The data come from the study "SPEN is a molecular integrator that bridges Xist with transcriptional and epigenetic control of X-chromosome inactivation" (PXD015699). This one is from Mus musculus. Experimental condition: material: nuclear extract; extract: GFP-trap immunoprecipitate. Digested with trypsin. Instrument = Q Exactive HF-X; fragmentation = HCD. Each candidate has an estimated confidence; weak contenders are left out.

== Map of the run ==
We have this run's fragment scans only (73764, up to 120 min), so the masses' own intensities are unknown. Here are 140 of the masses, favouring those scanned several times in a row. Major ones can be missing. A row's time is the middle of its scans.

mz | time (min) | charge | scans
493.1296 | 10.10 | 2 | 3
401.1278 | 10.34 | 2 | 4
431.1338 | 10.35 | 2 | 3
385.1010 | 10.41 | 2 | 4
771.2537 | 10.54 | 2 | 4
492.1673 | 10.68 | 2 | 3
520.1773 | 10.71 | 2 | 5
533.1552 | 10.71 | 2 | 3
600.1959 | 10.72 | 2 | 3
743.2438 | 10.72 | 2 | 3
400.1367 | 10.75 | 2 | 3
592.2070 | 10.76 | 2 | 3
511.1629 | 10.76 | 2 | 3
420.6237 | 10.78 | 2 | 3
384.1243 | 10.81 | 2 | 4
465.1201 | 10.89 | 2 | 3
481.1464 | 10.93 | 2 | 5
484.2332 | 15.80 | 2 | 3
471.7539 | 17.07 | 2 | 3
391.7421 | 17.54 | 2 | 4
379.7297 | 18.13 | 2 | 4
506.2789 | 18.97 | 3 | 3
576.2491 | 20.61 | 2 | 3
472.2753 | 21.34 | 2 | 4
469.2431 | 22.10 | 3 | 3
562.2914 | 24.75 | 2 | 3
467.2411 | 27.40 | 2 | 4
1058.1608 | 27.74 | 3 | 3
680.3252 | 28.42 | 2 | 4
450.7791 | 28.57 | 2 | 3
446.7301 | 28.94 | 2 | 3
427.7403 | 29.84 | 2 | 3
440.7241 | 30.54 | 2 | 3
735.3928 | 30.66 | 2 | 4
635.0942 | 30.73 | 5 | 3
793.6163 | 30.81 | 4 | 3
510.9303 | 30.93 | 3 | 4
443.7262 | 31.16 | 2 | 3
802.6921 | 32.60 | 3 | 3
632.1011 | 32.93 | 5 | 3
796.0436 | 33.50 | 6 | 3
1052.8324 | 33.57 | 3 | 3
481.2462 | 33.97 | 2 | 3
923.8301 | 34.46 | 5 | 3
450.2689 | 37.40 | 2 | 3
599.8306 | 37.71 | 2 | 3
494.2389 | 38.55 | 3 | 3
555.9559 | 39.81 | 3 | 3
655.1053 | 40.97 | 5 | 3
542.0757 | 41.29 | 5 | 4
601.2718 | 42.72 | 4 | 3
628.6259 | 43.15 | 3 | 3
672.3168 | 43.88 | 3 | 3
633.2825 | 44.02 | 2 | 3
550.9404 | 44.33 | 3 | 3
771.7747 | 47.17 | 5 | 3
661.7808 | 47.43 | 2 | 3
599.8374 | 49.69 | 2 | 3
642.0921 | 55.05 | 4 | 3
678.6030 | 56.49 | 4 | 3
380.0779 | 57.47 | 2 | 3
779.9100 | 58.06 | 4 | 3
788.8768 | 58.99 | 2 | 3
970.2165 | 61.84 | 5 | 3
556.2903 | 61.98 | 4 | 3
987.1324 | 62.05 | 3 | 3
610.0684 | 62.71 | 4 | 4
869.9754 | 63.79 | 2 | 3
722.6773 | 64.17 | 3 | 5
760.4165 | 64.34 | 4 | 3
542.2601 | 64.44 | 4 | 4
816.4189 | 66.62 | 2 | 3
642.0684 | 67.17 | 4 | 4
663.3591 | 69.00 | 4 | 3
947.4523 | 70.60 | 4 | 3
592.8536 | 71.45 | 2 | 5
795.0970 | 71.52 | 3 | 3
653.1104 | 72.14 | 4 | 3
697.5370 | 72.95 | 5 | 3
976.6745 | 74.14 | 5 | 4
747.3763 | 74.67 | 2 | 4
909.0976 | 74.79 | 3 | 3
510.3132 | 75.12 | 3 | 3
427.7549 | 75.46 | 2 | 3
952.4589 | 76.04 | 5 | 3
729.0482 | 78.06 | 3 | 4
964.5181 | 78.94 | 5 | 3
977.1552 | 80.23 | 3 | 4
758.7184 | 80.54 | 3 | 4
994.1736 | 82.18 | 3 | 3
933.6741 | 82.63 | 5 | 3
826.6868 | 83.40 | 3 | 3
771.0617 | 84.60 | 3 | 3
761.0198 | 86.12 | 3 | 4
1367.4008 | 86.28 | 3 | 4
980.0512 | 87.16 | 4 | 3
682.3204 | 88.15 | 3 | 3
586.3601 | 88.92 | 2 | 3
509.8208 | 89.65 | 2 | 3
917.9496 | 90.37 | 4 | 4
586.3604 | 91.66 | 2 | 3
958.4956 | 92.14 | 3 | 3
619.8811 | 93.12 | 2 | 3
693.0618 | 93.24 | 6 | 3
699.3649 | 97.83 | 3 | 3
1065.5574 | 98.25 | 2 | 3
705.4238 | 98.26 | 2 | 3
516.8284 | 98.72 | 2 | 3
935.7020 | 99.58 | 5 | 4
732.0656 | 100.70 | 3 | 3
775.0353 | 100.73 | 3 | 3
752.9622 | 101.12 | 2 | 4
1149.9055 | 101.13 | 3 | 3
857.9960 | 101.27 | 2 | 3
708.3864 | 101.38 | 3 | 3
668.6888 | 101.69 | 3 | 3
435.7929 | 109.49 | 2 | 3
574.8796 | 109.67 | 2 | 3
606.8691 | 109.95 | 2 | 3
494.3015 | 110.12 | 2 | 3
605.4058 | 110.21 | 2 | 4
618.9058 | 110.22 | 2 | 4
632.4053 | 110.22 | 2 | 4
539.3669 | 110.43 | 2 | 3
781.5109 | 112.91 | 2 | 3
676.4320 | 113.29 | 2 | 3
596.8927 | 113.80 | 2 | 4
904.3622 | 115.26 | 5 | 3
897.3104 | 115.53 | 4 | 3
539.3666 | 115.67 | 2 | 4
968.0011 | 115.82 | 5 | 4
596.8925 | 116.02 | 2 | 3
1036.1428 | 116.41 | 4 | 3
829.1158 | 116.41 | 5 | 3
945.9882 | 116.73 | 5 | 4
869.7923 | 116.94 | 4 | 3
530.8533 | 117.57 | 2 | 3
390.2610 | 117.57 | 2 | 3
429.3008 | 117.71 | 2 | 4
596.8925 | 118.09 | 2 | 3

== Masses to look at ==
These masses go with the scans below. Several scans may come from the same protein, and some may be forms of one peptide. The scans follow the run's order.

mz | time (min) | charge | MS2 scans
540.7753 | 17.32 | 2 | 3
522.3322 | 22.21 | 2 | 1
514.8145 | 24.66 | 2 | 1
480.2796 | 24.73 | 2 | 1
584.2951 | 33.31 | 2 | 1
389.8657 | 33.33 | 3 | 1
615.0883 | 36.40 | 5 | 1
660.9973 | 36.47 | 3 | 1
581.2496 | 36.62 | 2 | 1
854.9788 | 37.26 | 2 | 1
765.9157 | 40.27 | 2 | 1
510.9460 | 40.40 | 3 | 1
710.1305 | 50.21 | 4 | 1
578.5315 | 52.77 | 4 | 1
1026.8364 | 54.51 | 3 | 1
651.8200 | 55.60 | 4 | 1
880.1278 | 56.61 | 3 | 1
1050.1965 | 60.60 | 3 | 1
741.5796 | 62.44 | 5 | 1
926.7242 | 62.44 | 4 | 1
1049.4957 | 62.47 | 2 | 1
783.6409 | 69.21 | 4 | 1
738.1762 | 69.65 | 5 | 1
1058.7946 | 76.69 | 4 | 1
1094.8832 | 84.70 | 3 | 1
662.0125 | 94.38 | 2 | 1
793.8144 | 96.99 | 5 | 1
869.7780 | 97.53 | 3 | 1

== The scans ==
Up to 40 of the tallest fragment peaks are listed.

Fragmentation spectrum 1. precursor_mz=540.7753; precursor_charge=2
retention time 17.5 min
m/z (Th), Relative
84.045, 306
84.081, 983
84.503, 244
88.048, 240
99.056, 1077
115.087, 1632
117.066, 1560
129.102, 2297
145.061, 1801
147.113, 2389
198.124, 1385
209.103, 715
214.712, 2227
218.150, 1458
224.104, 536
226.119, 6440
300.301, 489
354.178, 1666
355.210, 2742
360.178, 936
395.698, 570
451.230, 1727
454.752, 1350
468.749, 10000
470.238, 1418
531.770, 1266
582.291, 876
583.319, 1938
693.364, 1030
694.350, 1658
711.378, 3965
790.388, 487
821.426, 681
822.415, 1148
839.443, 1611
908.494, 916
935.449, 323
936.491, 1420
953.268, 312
Interpretation: GSPQQIDHAK - 0.99
Source protein: Far upstream element-binding protein 2 (Khsrp, Q3U0V1)
Ion assignments: y1 = 147.113, y2 = 218.150, y3 = 355.210, y4 = 470.238, y5 = 583.319, y6 = 711.378, y7 = 839.443, y8 = 936.491, y8++ = 468.749, b2 = 145.061, y1-H2O = 129.102, y6-H2O = 693.364, y6-NH3 = 694.350, y7-H2O = 821.426, y7-NH3 = 822.415, b3-H2O = 224.104, a2 = 117.066, p-H2O++ = 531.770, internal PQ-CO = 198.124, internal HA = 209.103, internal PQ = 226.119, internal PQQ = 354.178, internal PQQID = 582.291, Imm-Q-NH3 = 84.045, Imm-K-NH3 = 84.081

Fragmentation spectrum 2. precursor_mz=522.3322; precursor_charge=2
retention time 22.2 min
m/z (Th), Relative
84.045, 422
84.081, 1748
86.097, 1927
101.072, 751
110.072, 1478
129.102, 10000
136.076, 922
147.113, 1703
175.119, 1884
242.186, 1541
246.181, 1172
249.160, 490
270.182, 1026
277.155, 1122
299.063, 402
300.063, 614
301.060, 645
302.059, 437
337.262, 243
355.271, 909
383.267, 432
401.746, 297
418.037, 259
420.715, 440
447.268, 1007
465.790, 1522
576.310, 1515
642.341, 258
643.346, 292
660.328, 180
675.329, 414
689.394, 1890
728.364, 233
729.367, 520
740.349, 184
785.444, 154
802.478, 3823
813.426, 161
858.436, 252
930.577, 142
Interpretation: IKLIEGSKR - 0.99
Source protein: Serine/arginine-rich splicing factor 5 (Srsf5, O35326)
Ion assignments: y1 = 175.119, y4 = 447.268, y5 = 576.310, y6 = 689.394, y7 = 802.478, y7++ = 401.746, y8 = 930.577, y8++ = 465.790, b2 = 242.186, b3 = 355.271, y7-NH3 = 785.444, b3-H2O = 337.262, Imm-E-H2O = 84.045, Imm-K-NH3 = 84.081, Imm-L/I = 86.097

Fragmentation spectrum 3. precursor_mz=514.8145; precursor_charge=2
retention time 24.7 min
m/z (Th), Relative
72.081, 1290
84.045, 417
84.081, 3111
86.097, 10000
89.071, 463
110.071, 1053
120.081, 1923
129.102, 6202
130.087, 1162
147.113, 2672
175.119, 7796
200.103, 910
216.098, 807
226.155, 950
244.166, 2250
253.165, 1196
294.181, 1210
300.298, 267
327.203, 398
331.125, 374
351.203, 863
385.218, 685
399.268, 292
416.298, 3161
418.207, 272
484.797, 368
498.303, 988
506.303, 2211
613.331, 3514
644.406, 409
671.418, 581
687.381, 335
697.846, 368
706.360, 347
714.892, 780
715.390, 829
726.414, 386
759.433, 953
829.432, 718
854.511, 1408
Interpretation: IRDIDLKR - 0.99
Source protein: Serine/arginine-rich splicing factor 5 (Srsf5, O35326)
Ion assignments: y1 = 175.119, y3 = 416.298, y5 = 644.406, y6 = 759.433, b3 = 385.218, b4 = 498.303, b5 = 613.331, b6 = 726.414, b7 = 854.511, y3-NH3 = 399.268, b2-NH3 = 253.165, p-NH3++ = 506.303, Imm-K-NH3 = 84.081, Imm-L/I = 86.097

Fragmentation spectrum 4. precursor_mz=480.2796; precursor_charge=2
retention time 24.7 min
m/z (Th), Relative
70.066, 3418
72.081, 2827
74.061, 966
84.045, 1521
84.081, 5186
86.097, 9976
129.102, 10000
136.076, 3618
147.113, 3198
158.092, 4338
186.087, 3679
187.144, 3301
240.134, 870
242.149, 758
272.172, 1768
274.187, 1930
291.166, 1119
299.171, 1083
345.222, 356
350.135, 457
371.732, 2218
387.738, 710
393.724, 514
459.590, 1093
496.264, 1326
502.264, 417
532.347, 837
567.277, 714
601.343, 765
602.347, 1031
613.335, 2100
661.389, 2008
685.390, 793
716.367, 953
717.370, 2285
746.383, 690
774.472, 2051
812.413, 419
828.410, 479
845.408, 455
Interpretation: NAIEKLSGK - 0.99
Source protein: Serine/arginine-rich splicing factor 5 (Srsf5, O35326)
Ion assignments: y1 = 147.113, y3 = 291.166, y5 = 532.347, y6 = 661.389, y7 = 774.472, y7++ = 387.738, b2 = 186.087, b3 = 299.171, y1-H2O = 129.102, a2 = 158.092, Imm-E-H2O = 84.045, Imm-K-NH3 = 84.081, Imm-L/I = 86.097

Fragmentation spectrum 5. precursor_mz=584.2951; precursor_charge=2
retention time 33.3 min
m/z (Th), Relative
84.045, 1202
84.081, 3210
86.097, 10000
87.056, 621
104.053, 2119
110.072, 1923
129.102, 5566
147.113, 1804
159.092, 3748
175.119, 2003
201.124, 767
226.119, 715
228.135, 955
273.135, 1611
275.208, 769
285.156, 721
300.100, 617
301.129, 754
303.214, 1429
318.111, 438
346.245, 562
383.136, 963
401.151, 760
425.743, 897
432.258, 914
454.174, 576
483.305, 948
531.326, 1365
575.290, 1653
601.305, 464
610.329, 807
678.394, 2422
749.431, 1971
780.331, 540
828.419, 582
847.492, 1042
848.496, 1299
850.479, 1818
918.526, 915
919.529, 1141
Interpretation: EGMTAFVEKR - 0.99
Source protein: Enoyl-CoA hydratase, mitochondrial (Echs1, Q8BH95)
Ion assignments: y1 = 175.119, y2 = 303.214, y3 = 432.258, y4 = 531.326, y5 = 678.394, y6 = 749.431, y7 = 850.479, y7++ = 425.743, b3 = 318.111, b3-H2O = 300.100, b4-H2O = 401.151, p-H2O++ = 575.290, Imm-E-H2O = 84.045, Imm-K-NH3 = 84.081, Imm-M = 104.053
Likely co-fragmented peptide: LNKQQTDIAVNWAGGLHHAKK [z=4] - y1 = 147.113, b2 = 228.135, y2 = 275.208, y3 = 346.245, y4 = 483.305, b7 = 828.419, y8 = 847.492, y9 = 918.526

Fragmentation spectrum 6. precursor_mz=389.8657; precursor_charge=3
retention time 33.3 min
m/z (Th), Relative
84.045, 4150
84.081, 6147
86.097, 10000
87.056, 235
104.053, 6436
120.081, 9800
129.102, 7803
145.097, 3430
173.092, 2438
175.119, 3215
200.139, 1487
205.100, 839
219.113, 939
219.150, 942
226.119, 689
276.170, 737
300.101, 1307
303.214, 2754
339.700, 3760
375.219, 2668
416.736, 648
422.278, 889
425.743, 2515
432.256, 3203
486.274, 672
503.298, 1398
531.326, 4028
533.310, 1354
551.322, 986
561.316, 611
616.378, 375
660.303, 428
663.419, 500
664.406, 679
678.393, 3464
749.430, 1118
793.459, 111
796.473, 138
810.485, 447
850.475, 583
Same neutral mass as scan 5, in a different charge state and at about the same time. Recurring here: that scan's y1, y2, y3, y4, y5, y6, y7 and y7++.
Interpretation: EGMTAFVEKR - 0.99
Source protein: Enoyl-CoA hydratase, mitochondrial (Echs1, Q8BH95)
Ion assignments: y1 = 175.119, y2 = 303.214, y3 = 432.256, y4 = 531.326, y5 = 678.393, y5++ = 339.700, y6 = 749.430, y6++ = 375.219, y7 = 850.475, y7++ = 425.743, y7-H2O++ = 416.736, b3-H2O = 300.101, internal TA-CO = 145.097, internal TA = 173.092, internal AF = 219.113, Imm-E-H2O = 84.045, Imm-K-NH3 = 84.081, Imm-M = 104.053, Imm-F = 120.081

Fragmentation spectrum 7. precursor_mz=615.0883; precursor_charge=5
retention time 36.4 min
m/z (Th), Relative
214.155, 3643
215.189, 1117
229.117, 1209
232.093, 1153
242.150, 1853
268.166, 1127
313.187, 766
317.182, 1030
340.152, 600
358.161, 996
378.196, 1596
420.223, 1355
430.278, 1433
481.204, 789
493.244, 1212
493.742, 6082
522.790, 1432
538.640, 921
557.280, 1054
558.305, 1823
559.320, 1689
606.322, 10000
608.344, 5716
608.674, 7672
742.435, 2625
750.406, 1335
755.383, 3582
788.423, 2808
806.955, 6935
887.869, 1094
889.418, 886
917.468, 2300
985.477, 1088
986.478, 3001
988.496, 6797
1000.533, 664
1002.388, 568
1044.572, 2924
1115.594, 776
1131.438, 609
Interpretation: no confident match
A peptide near this m/z would explain some peaks: QLAEQTEALAR [z=2] - b2 = 242.150, b3 = 313.187, y4 = 430.278, y5 = 559.320, y7 = 788.423, y8 = 917.468

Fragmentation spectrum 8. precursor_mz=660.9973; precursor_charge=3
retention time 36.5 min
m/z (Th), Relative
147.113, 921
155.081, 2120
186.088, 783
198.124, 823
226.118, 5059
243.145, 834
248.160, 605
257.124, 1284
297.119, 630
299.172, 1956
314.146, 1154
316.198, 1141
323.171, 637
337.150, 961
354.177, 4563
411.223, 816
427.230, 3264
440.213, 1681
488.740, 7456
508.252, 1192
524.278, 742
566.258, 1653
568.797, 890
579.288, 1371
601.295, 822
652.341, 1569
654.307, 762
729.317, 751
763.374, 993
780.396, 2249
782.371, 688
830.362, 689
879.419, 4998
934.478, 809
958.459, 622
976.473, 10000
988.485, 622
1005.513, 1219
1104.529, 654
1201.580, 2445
Interpretation: IGQQPQQPGAPPQQDYTK - 0.99
Source protein: Far upstream element-binding protein 2 (Khsrp, Q3U0V1)
Ion assignments: y1 = 147.113, y2 = 248.160, y3 = 411.223, y5 = 654.307, y6 = 782.371, y7 = 879.419, y7++ = 440.213, y8 = 976.473, y8++ = 488.740, y10 = 1104.529, y11 = 1201.580, y11++ = 601.295, b3 = 299.172, b4 = 427.230, b5 = 524.278, b6 = 652.341, b7 = 780.396, b9 = 934.478, b10 = 1005.513, y8-H2O = 958.459, b7-NH3 = 763.374, b10-NH3 = 988.485, internal PG = 155.081, internal GQ = 186.088, internal QP-CO = 198.124, internal QP = 226.118, internal QQ = 257.124, internal GQQ = 314.146, internal PPQ = 323.171, internal QQP = 354.177, internal PQQPG = 508.252, internal PPQQD = 566.258, internal PQQPGA = 579.288, internal PPQQDY = 729.317

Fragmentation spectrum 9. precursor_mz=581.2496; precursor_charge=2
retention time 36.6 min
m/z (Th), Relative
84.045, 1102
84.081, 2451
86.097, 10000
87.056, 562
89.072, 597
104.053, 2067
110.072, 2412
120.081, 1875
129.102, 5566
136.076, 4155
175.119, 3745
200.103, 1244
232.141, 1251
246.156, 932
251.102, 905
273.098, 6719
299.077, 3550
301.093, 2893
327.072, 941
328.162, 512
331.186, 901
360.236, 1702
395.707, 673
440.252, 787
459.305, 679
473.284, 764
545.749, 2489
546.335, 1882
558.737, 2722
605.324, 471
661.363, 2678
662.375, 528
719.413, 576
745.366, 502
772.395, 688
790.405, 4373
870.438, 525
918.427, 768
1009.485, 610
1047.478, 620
Interpretation: not identified

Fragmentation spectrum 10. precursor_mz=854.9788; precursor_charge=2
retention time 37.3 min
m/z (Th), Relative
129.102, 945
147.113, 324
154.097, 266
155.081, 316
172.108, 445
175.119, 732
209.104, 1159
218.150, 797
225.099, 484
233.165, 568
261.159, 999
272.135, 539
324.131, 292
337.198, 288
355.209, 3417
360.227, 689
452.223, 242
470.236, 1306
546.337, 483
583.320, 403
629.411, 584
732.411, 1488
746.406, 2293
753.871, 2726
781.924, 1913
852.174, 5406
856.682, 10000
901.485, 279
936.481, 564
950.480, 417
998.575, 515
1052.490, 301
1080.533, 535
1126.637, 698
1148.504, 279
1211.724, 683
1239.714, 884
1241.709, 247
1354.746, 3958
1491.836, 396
Against scan 1, this peptide measures about 628.41 Da heavier. Shared peaks include that scan's y1, y2, y3, y4, y5 and y8.
Interpretation: LFVIRGSPQQIDHAK - 0.99
Source protein: Far upstream element-binding protein 2 (Khsrp, Q3U0V1)
Ion assignments: y1 = 147.113, y2 = 218.150, y3 = 355.209, y4 = 470.236, y5 = 583.320, y8 = 936.481, y10 = 1080.533, b2 = 261.159, b3 = 360.227, b5 = 629.411, b9 = 998.575, b10 = 1126.637, b11 = 1239.714, b12 = 1354.746, b13++ = 746.406, b14++ = 781.924, y1-H2O = 129.102, y3-H2O = 337.198, y4-H2O = 452.223, a2 = 233.165, a11 = 1211.724, internal HA = 209.104, internal DHA = 324.131

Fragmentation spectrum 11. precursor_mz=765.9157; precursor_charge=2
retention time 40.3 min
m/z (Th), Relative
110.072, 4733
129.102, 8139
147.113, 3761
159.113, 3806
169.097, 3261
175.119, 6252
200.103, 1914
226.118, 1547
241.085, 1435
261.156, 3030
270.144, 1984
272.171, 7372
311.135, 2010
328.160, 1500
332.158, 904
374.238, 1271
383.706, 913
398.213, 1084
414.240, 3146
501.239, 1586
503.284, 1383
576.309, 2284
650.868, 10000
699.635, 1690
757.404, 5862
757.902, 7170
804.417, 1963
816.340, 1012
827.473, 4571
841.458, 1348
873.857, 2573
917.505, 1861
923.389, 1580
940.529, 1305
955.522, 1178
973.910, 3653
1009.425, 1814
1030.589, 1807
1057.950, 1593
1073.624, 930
Interpretation: TENRLIVENLSSR - 0.99
Source protein: Serine/arginine-rich splicing factor 5 (Srsf5, O35326)
Ion assignments: y1 = 175.119, y5 = 576.309, y7 = 804.417, y8 = 917.505, y9 = 1030.589, y11++ = 650.868, b4 = 501.239, b8 = 955.522, y3-NH3 = 332.158, p-NH3++ = 757.404, p-NH3++ 13C = 757.902

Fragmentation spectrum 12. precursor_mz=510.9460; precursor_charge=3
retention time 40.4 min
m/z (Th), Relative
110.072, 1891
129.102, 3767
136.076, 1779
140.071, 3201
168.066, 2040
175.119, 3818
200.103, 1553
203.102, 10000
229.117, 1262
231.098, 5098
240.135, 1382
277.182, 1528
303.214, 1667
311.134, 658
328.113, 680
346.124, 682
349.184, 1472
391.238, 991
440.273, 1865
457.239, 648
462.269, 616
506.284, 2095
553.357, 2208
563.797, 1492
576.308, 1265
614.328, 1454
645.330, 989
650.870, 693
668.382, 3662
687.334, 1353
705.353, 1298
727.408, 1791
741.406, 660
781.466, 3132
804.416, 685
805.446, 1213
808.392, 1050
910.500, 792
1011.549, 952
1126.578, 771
Same neutral mass as scan 11, in a different charge state and at about the same time. Recurring here: that scan's y1, y5, y7 and y11++.
Interpretation: TENRLIVENLSSR - 0.99
Source protein: Serine/arginine-rich splicing factor 5 (Srsf5, O35326)
Ion assignments: y1 = 175.119, y3 = 349.184, y4 = 462.269, y5 = 576.308, y6 = 705.353, y7 = 804.416, y11++ = 650.870, b2 = 231.098, b5 = 614.328, b6 = 727.408, y6-H2O = 687.334, b3-NH3 = 328.113, a2 = 203.102, internal VE = 229.117
Likely co-fragmented peptide: TEAQKELLDTELDLHKR [z=4] - y2 = 303.214, y3 = 440.273, y4 = 553.357, y5 = 668.382, y6 = 781.466, y9 = 1126.578

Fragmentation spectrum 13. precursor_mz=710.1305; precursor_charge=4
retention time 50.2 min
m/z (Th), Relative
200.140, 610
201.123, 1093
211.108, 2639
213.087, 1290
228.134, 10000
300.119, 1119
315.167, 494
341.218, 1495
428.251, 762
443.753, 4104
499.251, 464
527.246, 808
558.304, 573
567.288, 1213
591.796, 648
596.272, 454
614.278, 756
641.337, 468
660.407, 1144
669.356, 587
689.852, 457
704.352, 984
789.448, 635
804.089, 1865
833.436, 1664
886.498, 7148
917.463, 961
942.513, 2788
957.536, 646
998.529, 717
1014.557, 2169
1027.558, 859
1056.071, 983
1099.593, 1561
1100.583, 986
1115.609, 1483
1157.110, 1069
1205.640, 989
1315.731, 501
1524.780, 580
Interpretation: VQISPDSGGLPERSVSLTGAPESVQKAK - 0.99
Source protein: Far upstream element-binding protein 2 (Khsrp, Q3U0V1)
Ion assignments: y6 = 660.407, y7 = 789.448, y8 = 886.498, y8++ = 443.753, y9 = 957.536, y10 = 1014.557, y11 = 1115.609, y11++ = 558.304, y13 = 1315.731, y18++ = 942.513, y20++ = 1027.558, y21++ = 1056.071, y22++ = 1099.593, y23++ = 1157.110, y24++ = 1205.640, y24+++ = 804.089, b2 = 228.134, b3 = 341.218, b4 = 428.251, y2-NH3 = 201.123, b2-NH3 = 211.108, a2 = 200.140, internal PD = 213.087, internal SPD = 300.119, internal SVQ = 315.167, internal PDSGGL = 527.246, internal PESVQK = 669.356

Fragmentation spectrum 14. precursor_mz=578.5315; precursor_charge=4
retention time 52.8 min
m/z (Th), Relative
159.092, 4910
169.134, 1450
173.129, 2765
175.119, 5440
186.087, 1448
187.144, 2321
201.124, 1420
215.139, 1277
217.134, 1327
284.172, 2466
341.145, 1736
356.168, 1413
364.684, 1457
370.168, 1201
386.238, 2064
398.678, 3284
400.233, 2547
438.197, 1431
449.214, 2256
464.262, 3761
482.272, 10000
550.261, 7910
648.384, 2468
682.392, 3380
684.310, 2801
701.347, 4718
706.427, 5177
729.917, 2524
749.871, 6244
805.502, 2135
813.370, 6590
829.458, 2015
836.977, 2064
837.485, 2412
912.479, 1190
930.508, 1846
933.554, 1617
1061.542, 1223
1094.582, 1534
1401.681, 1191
Interpretation: GRGQGNWGPPGGEMTFSIPTHK - 0.90
Source protein: Far upstream element-binding protein 2 (Khsrp, Q3U0V1)
Ion assignments: y2 = 284.172, y4 = 482.272, y6 = 682.392, y7 = 829.458, y8 = 930.508, y9 = 1061.542, y13 = 1401.681, y13++ = 701.347, y14++ = 749.871, b8 = 813.370, y4-H2O = 464.262, b7-NH3++ = 370.168, b8-NH3++ = 398.678, internal SI-CO = 173.129, internal GQ = 186.087, internal SI = 201.124, internal PGGE = 341.145, internal PPGGE = 438.197, Imm-W = 159.092

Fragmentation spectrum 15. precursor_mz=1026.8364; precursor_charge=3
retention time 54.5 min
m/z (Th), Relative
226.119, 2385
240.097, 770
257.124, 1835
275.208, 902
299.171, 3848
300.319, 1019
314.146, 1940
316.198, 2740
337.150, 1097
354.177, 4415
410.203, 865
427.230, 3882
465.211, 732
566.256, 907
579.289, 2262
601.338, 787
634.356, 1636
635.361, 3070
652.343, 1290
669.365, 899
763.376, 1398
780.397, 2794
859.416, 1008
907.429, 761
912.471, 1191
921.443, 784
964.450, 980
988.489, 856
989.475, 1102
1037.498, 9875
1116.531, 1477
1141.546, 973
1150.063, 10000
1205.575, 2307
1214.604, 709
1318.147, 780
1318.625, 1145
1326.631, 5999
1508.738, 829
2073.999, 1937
Against scan 8, the neutral mass is about 1097.52 Da heavier. Shared peaks include that scan's b3, b4, b6 and b7. Moved by the same mass, divided by the ion's charge: scan 8's y3 to 1508.738 (y11 here), y8 to 2073.999 (y16 here), y8++ to 1037.498 (y16++ here), y11++ to 1150.063 (y19++ here).
Interpretation: IGQQPQQPGAPPQQDYTKAWEEYYKK - 0.90
Source protein: Far upstream element-binding protein 2 (Khsrp, Q3U0V1)
Ion assignments: y2 = 275.208, y4 = 601.338, y6 = 859.416, y8 = 1116.531, y11 = 1508.738, y16 = 2073.999, y16++ = 1037.498, y19++ = 1150.063, y22++ = 1326.631, b3 = 299.171, b4 = 427.230, b6 = 652.343, b7 = 780.397, y19-NH3++ = 1141.546, y20-NH3++ = 1205.575, y22-NH3++ = 1318.147, b4-NH3 = 410.203, b7-NH3 = 763.376, b10-NH3 = 988.489, internal QP = 226.119, internal QQ = 257.124, internal GQQ = 314.146, internal QQP = 354.177, internal PPQQD = 566.256, internal PQQPGA = 579.289

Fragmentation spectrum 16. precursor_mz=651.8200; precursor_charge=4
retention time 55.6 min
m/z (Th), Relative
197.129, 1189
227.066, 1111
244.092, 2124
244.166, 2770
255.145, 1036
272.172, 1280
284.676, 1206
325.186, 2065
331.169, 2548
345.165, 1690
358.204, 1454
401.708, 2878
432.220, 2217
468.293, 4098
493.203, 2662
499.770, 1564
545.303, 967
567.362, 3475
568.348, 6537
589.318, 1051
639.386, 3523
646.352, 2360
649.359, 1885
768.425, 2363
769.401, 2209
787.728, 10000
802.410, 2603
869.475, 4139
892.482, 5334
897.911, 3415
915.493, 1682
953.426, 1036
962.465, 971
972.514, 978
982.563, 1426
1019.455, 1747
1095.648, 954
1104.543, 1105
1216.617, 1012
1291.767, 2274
Interpretation: DQGGFGDRNEYGSRVGGGIDVPVPR - 0.60
Source protein: Far upstream element-binding protein 2 (Khsrp, Q3U0V1), if the peptide is right
Ion assignments: y2 = 272.172, y4 = 468.293, y5 = 567.362, y23+++ = 787.728, b2 = 244.092, b20++ = 1019.455, y2-NH3 = 255.145, y9-NH3 = 892.482, b2-NH3 = 227.066, b19-NH3++ = 953.426

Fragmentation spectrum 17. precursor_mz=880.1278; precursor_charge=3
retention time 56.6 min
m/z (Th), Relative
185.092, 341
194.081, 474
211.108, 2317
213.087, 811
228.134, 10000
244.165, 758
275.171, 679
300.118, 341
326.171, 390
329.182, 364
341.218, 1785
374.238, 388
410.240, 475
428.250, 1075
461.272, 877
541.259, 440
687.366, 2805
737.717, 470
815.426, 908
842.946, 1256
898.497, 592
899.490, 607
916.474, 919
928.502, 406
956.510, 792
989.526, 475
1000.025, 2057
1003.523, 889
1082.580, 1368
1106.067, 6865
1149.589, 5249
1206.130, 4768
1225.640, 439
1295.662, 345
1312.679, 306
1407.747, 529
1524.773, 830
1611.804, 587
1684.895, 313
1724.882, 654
Compared with scan 13, this peptide measures about 199.13 Da lighter. Shared peaks include that scan's b2, b3 and b4. Shifted by that mass, divided by the ion's charge: that scan's y6 to 461.272 (y4 here), y8 to 687.366 (y6 here), y10 to 815.426 (y8 here), y11 to 916.474 (y9 here), y18++ to 842.946 (y16++ here).
Interpretation: VQISPDSGGLPERSVSLTGAPESVQK - 0.99
Source protein: Far upstream element-binding protein 2 (Khsrp, Q3U0V1)
Ion assignments: y2 = 275.171, y3 = 374.238, y4 = 461.272, y6 = 687.366, y8 = 815.426, y9 = 916.474, y16 = 1684.895, y16++ = 842.946, y17++ = 899.490, y19++ = 956.510, y20++ = 1000.025, y22++ = 1106.067, y23++ = 1149.589, y24++ = 1206.130, b2 = 228.134, b3 = 341.218, b4 = 428.250, b2-NH3 = 211.108, b4-H2O = 410.240, internal SP = 185.092, internal PD = 213.087, internal SPD = 300.118, internal QIS = 329.182, internal PESVQ = 541.259

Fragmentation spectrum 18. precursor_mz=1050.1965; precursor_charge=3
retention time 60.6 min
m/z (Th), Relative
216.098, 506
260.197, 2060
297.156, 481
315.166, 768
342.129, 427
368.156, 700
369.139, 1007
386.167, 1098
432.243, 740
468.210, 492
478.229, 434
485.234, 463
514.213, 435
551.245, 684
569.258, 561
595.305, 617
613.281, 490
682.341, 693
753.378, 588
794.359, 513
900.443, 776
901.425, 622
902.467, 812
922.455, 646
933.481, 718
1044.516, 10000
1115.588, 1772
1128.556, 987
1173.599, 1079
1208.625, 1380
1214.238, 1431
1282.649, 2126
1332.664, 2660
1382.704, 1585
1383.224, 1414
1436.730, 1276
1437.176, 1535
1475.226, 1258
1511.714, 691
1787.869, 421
Interpretation: QAGEVTFADAHRPKLNEGVVEFASYGDLK - 0.90
Source protein: Serine/arginine-rich splicing factor 5 (Srsf5, O35326)
Ion assignments: y2 = 260.197, y4 = 432.243, y5 = 595.305, y6 = 682.341, y7 = 753.378, y8 = 900.443, y10 = 1128.556, y17++ = 933.481, y20++ = 1115.588, y22++ = 1208.625, y24++ = 1332.664, y27++ = 1475.226, b4 = 386.167, b5 = 485.234, b4-H2O = 368.156, b4-NH3 = 369.139, b5-NH3 = 468.210, b6-NH3 = 569.258, p-NH3+++ = 1044.516

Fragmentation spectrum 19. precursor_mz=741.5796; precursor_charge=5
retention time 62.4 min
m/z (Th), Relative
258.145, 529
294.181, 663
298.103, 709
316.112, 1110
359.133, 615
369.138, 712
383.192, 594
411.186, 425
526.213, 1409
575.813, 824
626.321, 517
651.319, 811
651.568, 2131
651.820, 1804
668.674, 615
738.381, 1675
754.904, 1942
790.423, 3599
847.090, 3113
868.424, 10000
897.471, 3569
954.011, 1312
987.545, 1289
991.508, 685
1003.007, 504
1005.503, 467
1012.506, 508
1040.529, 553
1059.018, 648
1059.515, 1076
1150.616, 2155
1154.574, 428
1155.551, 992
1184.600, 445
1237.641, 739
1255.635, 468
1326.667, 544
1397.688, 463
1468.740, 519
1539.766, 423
Relative to scan 18, this peptide measures about 555.29 Da heavier. Shifted by that mass: scan 18's y4 to 987.545 (y9 here), y5 to 1150.616 (y10 here), y6 to 1237.641 (y11 here).
Interpretation: QAGEVTFADAHRPKLNEGVVEFASYGDLKNAIEK - 0.60
Source protein: Serine/arginine-rich splicing factor 5 (Srsf5, O35326), if the peptide is right
Ion assignments: y9 = 987.545, y10 = 1150.616, y10++ = 575.813, y11 = 1237.641, y2-H2O = 258.145, b4-NH3 = 369.138

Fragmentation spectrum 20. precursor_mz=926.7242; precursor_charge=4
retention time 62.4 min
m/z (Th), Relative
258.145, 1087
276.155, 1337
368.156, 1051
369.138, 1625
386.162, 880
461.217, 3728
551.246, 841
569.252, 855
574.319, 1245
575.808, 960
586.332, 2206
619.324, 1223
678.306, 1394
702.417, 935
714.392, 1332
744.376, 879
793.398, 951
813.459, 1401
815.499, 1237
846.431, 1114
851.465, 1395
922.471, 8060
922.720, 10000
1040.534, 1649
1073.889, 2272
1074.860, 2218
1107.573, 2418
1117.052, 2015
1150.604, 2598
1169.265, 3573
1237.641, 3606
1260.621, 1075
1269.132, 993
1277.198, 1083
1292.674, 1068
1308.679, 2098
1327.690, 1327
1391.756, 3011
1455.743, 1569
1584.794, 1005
Against scan 18, this peptide measures about 555.30 Da heavier. Shared peaks include that scan's b4. Moved by the same mass: that scan's y2 to 815.499 (y7 here), y5 to 1150.604 (y10 here), y6 to 1237.641 (y11 here), y7 to 1308.679 (y12 here), y8 to 1455.743 (y13 here).
Interpretation: QAGEVTFADAHRPKLNEGVVEFASYGDLKNAIEK - 0.90
Source protein: Serine/arginine-rich splicing factor 5 (Srsf5, O35326)
Ion assignments: y2 = 276.155, y5 = 574.319, y6 = 702.417, y7 = 815.499, y10 = 1150.604, y10++ = 575.808, y11 = 1237.641, y11++ = 619.324, y12 = 1308.679, y13 = 1455.743, y14 = 1584.794, y29+++ = 1073.889, b4 = 386.162, y2-H2O = 258.145, b4-H2O = 368.156, b4-NH3 = 369.138, b6-NH3 = 569.252, b24-NH3++ = 1269.132, p-NH3++++ = 922.471, p-NH3++++ 13C = 922.720

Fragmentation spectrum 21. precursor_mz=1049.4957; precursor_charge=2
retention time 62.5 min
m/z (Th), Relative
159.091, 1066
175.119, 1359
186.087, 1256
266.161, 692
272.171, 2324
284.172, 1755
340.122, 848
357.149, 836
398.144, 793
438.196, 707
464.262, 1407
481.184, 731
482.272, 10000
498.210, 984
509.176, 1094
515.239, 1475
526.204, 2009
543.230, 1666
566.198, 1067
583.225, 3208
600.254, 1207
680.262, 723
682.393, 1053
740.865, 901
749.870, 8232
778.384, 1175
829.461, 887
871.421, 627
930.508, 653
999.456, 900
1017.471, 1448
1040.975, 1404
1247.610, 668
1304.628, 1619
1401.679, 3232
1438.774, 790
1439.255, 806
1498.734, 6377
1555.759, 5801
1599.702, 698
Against scan 14, the neutral mass is about 213.12 Da lighter. Shared peaks include scan 14's y2, y4, y6, y7, y8, y13 and y14++. Moved by the same mass: scan 14's b8 to 600.254 (b6 here).
Interpretation: GQGNWGPPGGEMTFSIPTHK - 0.99
Source protein: Far upstream element-binding protein 2 (Khsrp, Q3U0V1)
Ion assignments: y2 = 284.172, y4 = 482.272, y6 = 682.393, y7 = 829.461, y8 = 930.508, y11 = 1247.610, y12 = 1304.628, y13 = 1401.679, y14 = 1498.734, y14++ = 749.870, y15 = 1555.759, y15++ = 778.384, y16++ = 871.421, b2 = 186.087, b4 = 357.149, b5 = 543.230, b6 = 600.254, y2-H2O = 266.161, y4-H2O = 464.262, y14-H2O++ = 740.865, b4-NH3 = 340.122, b5-NH3 = 526.204, b6-NH3 = 583.225, b16-NH3 = 1599.702, a5 = 515.239, p-NH3++ = 1040.975, internal PPGGE = 438.196, Imm-W = 159.091

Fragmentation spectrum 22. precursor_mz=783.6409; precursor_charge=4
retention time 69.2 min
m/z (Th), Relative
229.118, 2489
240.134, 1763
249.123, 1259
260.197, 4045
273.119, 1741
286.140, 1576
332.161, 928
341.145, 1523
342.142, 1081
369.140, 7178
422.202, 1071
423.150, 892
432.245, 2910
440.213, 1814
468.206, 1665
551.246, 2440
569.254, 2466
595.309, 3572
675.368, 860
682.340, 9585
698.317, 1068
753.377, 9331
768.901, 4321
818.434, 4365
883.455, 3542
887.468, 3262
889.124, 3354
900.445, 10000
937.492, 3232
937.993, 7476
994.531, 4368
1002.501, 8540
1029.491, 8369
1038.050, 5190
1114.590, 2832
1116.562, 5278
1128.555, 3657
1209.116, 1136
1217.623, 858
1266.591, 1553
Relative to scan 18, the neutral mass is about 17.03 Da lighter. Recurring here: that scan's y2, y4, y5, y6, y7, y8 and y10. Shifted by that mass: that scan's b4 to 369.140, b5 to 468.206.
Interpretation: (pyro)-QAGEVTFADAHRPKLNEGVVEFASYGDLK - 0.90
Source protein: Serine/arginine-rich splicing factor 5 (Srsf5, O35326)
Ion assignments: y2 = 260.197, y4 = 432.245, y5 = 595.309, y6 = 682.340, y7 = 753.377, y8 = 900.445, y9 = 1029.491, y10 = 1128.555, b4 = 369.140, b5 = 468.206, b6 = 569.254, b12 = 1266.591, b19++ = 1002.501, b21++ = 1116.562, b6-H2O = 551.246, b7-H2O = 698.317, a4 = 341.145, a5 = 440.213, internal EV = 229.118, internal TF = 249.123, internal GEV = 286.140, internal SYGD = 423.150

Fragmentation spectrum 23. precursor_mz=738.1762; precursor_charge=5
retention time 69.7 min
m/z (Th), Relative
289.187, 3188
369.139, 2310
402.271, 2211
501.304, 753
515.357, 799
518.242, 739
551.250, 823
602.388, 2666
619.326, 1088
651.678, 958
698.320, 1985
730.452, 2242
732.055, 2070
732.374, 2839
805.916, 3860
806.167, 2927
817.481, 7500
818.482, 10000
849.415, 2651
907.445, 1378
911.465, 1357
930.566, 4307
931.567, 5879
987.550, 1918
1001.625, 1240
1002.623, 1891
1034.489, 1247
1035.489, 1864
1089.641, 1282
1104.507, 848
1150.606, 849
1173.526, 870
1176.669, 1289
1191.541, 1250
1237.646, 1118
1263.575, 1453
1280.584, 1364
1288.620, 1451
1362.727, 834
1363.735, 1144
Compared with scan 20, this peptide measures about 17.02 Da lighter. Shared peaks include scan 20's y10, y11 and y11++. Moved by the same mass: scan 20's b4 to 369.139.
Interpretation: (pyro)-QAGEVTFADAHRPKLNEGVVEFASYGDLKNAIEK - 0.60
Source protein: Serine/arginine-rich splicing factor 5 (Srsf5, O35326), if the peptide is right
Ion assignments: y9 = 987.550, y10 = 1150.606, y11 = 1237.646, y11++ = 619.326, b4 = 369.139, y17-H2O++ = 911.465, b6-H2O = 551.250, b7-H2O = 698.320
Likely co-fragmented peptide: VFSSEQGLGESSALSQSIIAAK [z=3] - y3 = 289.187, y4 = 402.271, y5 = 515.357, y6 = 602.388, y8 = 817.481, y9 = 930.566

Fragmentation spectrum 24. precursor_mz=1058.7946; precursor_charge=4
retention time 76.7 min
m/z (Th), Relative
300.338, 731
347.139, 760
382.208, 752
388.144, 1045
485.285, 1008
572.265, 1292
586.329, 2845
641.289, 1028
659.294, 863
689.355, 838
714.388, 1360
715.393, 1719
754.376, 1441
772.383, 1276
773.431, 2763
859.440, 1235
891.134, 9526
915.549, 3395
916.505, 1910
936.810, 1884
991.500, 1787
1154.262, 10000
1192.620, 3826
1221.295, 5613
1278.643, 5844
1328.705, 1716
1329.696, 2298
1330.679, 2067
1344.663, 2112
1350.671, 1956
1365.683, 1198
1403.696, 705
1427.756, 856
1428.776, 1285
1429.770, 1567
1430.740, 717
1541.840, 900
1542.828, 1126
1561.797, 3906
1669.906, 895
Interpretation: LASQGDSIGSQLGPIHPPPRTSMTEEYRVPDGMVGLIIGR - 0.60
Source protein: Far upstream element-binding protein 2 (Khsrp, Q3U0V1), if the peptide is right
Ion assignments: y9 = 915.549, y14++ = 773.431, y24+++ = 891.134, y25+++ = 936.810, y32+++ = 1154.262, b6 = 572.265, b7 = 659.294, b8 = 772.383, b16 = 1561.797, y23-H2O++ = 1278.643, b4-H2O = 382.208, b7-H2O = 641.289, b8-H2O = 754.376, internal SQGD = 388.144

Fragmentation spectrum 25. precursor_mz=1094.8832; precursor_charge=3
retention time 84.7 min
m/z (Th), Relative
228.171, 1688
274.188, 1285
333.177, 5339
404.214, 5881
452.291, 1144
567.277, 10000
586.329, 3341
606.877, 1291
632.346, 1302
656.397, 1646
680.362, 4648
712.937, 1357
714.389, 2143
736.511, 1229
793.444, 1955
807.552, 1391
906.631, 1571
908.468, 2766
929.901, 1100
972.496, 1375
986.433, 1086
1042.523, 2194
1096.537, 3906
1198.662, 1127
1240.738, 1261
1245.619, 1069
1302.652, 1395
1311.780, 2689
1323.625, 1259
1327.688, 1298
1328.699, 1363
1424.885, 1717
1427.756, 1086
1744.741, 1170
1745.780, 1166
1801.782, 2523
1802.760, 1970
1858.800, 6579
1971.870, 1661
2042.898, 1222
Interpretation: VKKPVIAAVNGYALGGGCE(-h2o)LAM(ox)MCDIIYAGEK - 0.25; else VKKPVIAAVNGYALGGGCE(-h2o)LAMM(ox)CDIIYAGEK - 0.10
The site of the modification is ambiguous.
Source protein: Enoyl-CoA hydratase, mitochondrial (Echs1, Q8BH95), if the peptide is right
Ion assignments under the best match: y3 = 333.177, y4 = 404.214, y5 = 567.277, y6 = 680.362, y7 = 793.444, y8 = 908.468, y16 = 1744.741, y17 = 1801.782, y18 = 1858.800, y18++ = 929.901, y19 = 1971.870, y19++ = 986.433, y20 = 2042.898, b2 = 228.171, b7 = 736.511, b8 = 807.552, b9 = 906.631, b12 = 1240.738, b13 = 1311.780, b13++ = 656.397, b14 = 1424.885, b14++ = 712.937, b25++ = 1245.619, internal PVIAA = 452.291

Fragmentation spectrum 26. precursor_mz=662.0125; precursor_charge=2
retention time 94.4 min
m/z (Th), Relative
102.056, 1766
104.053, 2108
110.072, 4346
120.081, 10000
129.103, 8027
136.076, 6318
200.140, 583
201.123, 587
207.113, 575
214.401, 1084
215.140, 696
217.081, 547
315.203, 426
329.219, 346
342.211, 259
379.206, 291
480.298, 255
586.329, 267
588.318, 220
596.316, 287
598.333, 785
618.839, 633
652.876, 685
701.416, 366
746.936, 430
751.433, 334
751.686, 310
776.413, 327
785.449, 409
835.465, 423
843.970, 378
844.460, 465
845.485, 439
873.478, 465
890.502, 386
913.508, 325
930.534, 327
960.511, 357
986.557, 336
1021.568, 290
Interpretation: unidentified

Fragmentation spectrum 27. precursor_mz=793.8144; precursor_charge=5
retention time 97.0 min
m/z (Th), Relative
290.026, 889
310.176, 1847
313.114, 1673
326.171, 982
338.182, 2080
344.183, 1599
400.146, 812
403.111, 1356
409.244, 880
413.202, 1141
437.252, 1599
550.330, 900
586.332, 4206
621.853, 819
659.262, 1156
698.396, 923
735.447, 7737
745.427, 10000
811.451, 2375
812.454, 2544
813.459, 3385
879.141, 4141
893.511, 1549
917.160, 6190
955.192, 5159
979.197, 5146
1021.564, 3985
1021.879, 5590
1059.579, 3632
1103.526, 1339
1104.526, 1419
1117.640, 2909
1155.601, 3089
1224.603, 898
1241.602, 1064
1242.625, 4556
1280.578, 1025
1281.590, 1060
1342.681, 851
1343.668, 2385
Interpretation: none found

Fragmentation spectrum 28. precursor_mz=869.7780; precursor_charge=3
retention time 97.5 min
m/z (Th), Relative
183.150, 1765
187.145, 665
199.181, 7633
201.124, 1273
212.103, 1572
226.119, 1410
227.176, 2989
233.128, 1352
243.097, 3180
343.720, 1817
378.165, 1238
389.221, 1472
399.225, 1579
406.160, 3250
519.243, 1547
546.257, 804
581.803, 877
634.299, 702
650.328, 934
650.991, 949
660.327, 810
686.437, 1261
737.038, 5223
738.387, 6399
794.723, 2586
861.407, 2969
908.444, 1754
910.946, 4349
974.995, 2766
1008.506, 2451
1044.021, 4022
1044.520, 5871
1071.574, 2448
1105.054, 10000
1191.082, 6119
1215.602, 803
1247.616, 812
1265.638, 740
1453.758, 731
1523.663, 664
Interpretation: IIGDPYKVQQACEMVMDILRER - 0.90
Source protein: Far upstream element-binding protein 2 (Khsrp, Q3U0V1)
Ion assignments: y5 = 686.437, y5++ = 343.720, y9++ = 581.803, y14++ = 861.407, y15++ = 910.946, y16++ = 974.995, y18++ = 1105.054, y20++ = 1191.082, y21++ = 1247.616, b2 = 227.176, b4 = 399.225, b12-NH3++ = 650.328, a2 = 199.181, internal PYK = 389.221

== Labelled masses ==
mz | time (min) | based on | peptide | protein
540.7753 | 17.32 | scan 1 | GSPQQIDHAK | Khsrp
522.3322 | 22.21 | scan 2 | IKLIEGSKR | Srsf5
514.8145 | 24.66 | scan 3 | IRDIDLKR | Srsf5
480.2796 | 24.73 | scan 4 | NAIEKLSGK | Srsf5
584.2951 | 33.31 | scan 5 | EGMTAFVEKR | Echs1
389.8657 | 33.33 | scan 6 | EGMTAFVEKR | Echs1
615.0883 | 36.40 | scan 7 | unknown | -
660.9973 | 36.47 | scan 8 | IGQQPQQPGAPPQQDYTK | Khsrp
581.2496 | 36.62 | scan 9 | unknown | -
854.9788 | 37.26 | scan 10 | LFVIRGSPQQIDHAK | Khsrp
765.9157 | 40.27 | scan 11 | TENRLIVENLSSR | Srsf5
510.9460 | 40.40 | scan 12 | TENRLIVENLSSR | Srsf5
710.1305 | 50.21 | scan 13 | VQISPDSGGLPERSVSLTGAPESVQKAK | Khsrp
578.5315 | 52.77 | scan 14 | GRGQGNWGPPGGEMTFSIPTHK | Khsrp
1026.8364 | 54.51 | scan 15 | IGQQPQQPGAPPQQDYTKAWEEYYKK | Khsrp
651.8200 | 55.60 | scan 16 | DQGGFGDRNEYGSRVGGGIDVPVPR (uncertain) | Khsrp, if the peptide is right
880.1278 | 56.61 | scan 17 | VQISPDSGGLPERSVSLTGAPESVQK | Khsrp
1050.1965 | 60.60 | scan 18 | QAGEVTFADAHRPKLNEGVVEFASYGDLK | Srsf5
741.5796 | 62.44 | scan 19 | QAGEVTFADAHRPKLNEGVVEFASYGDLKNAIEK (uncertain) | Srsf5, if the peptide is right
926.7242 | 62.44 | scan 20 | QAGEVTFADAHRPKLNEGVVEFASYGDLKNAIEK | Srsf5
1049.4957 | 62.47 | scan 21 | GQGNWGPPGGEMTFSIPTHK | Khsrp
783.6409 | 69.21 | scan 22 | (pyro)-QAGEVTFADAHRPKLNEGVVEFASYGDLK | Srsf5
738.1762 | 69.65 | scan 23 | (pyro)-QAGEVTFADAHRPKLNEGVVEFASYGDLKNAIEK (uncertain) | Srsf5, if the peptide is right
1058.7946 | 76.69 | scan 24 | LASQGDSIGSQLGPIHPPPRTSMTEEYRVPDGMVGLIIGR (uncertain) | Khsrp, if the peptide is right
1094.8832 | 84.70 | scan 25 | VKKPVIAAVNGYALGGGCE(-h2o)LAM(ox)MCDIIYAGEK (only a guess) | Echs1, if the peptide is right
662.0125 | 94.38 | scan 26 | unknown | -
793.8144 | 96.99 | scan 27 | unknown | -
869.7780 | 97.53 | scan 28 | IIGDPYKVQQACEMVMDILRER | Khsrp

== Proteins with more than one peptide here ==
- Scans 1, 8, 10, 13, 14, 15, 17, 21 and 28: 9 peptides of Far upstream element-binding protein 2 (Khsrp, Q3U0V1). These scans cover residues 179-206, 286-307, 415-436, 475-489 and 630-655 of its 748 residues. Scans 16 and 24 may belong here too.
- Scans 2, 3, 4, 11, 12, 18, 20 and 22: 6 peptides of Serine/arginine-rich splicing factor 5 (Srsf5, O35326). These scans cover residues 30-37, 106-118, 130-167 and 174-182 of its 269 residues. Scans 19 and 23 may belong here too.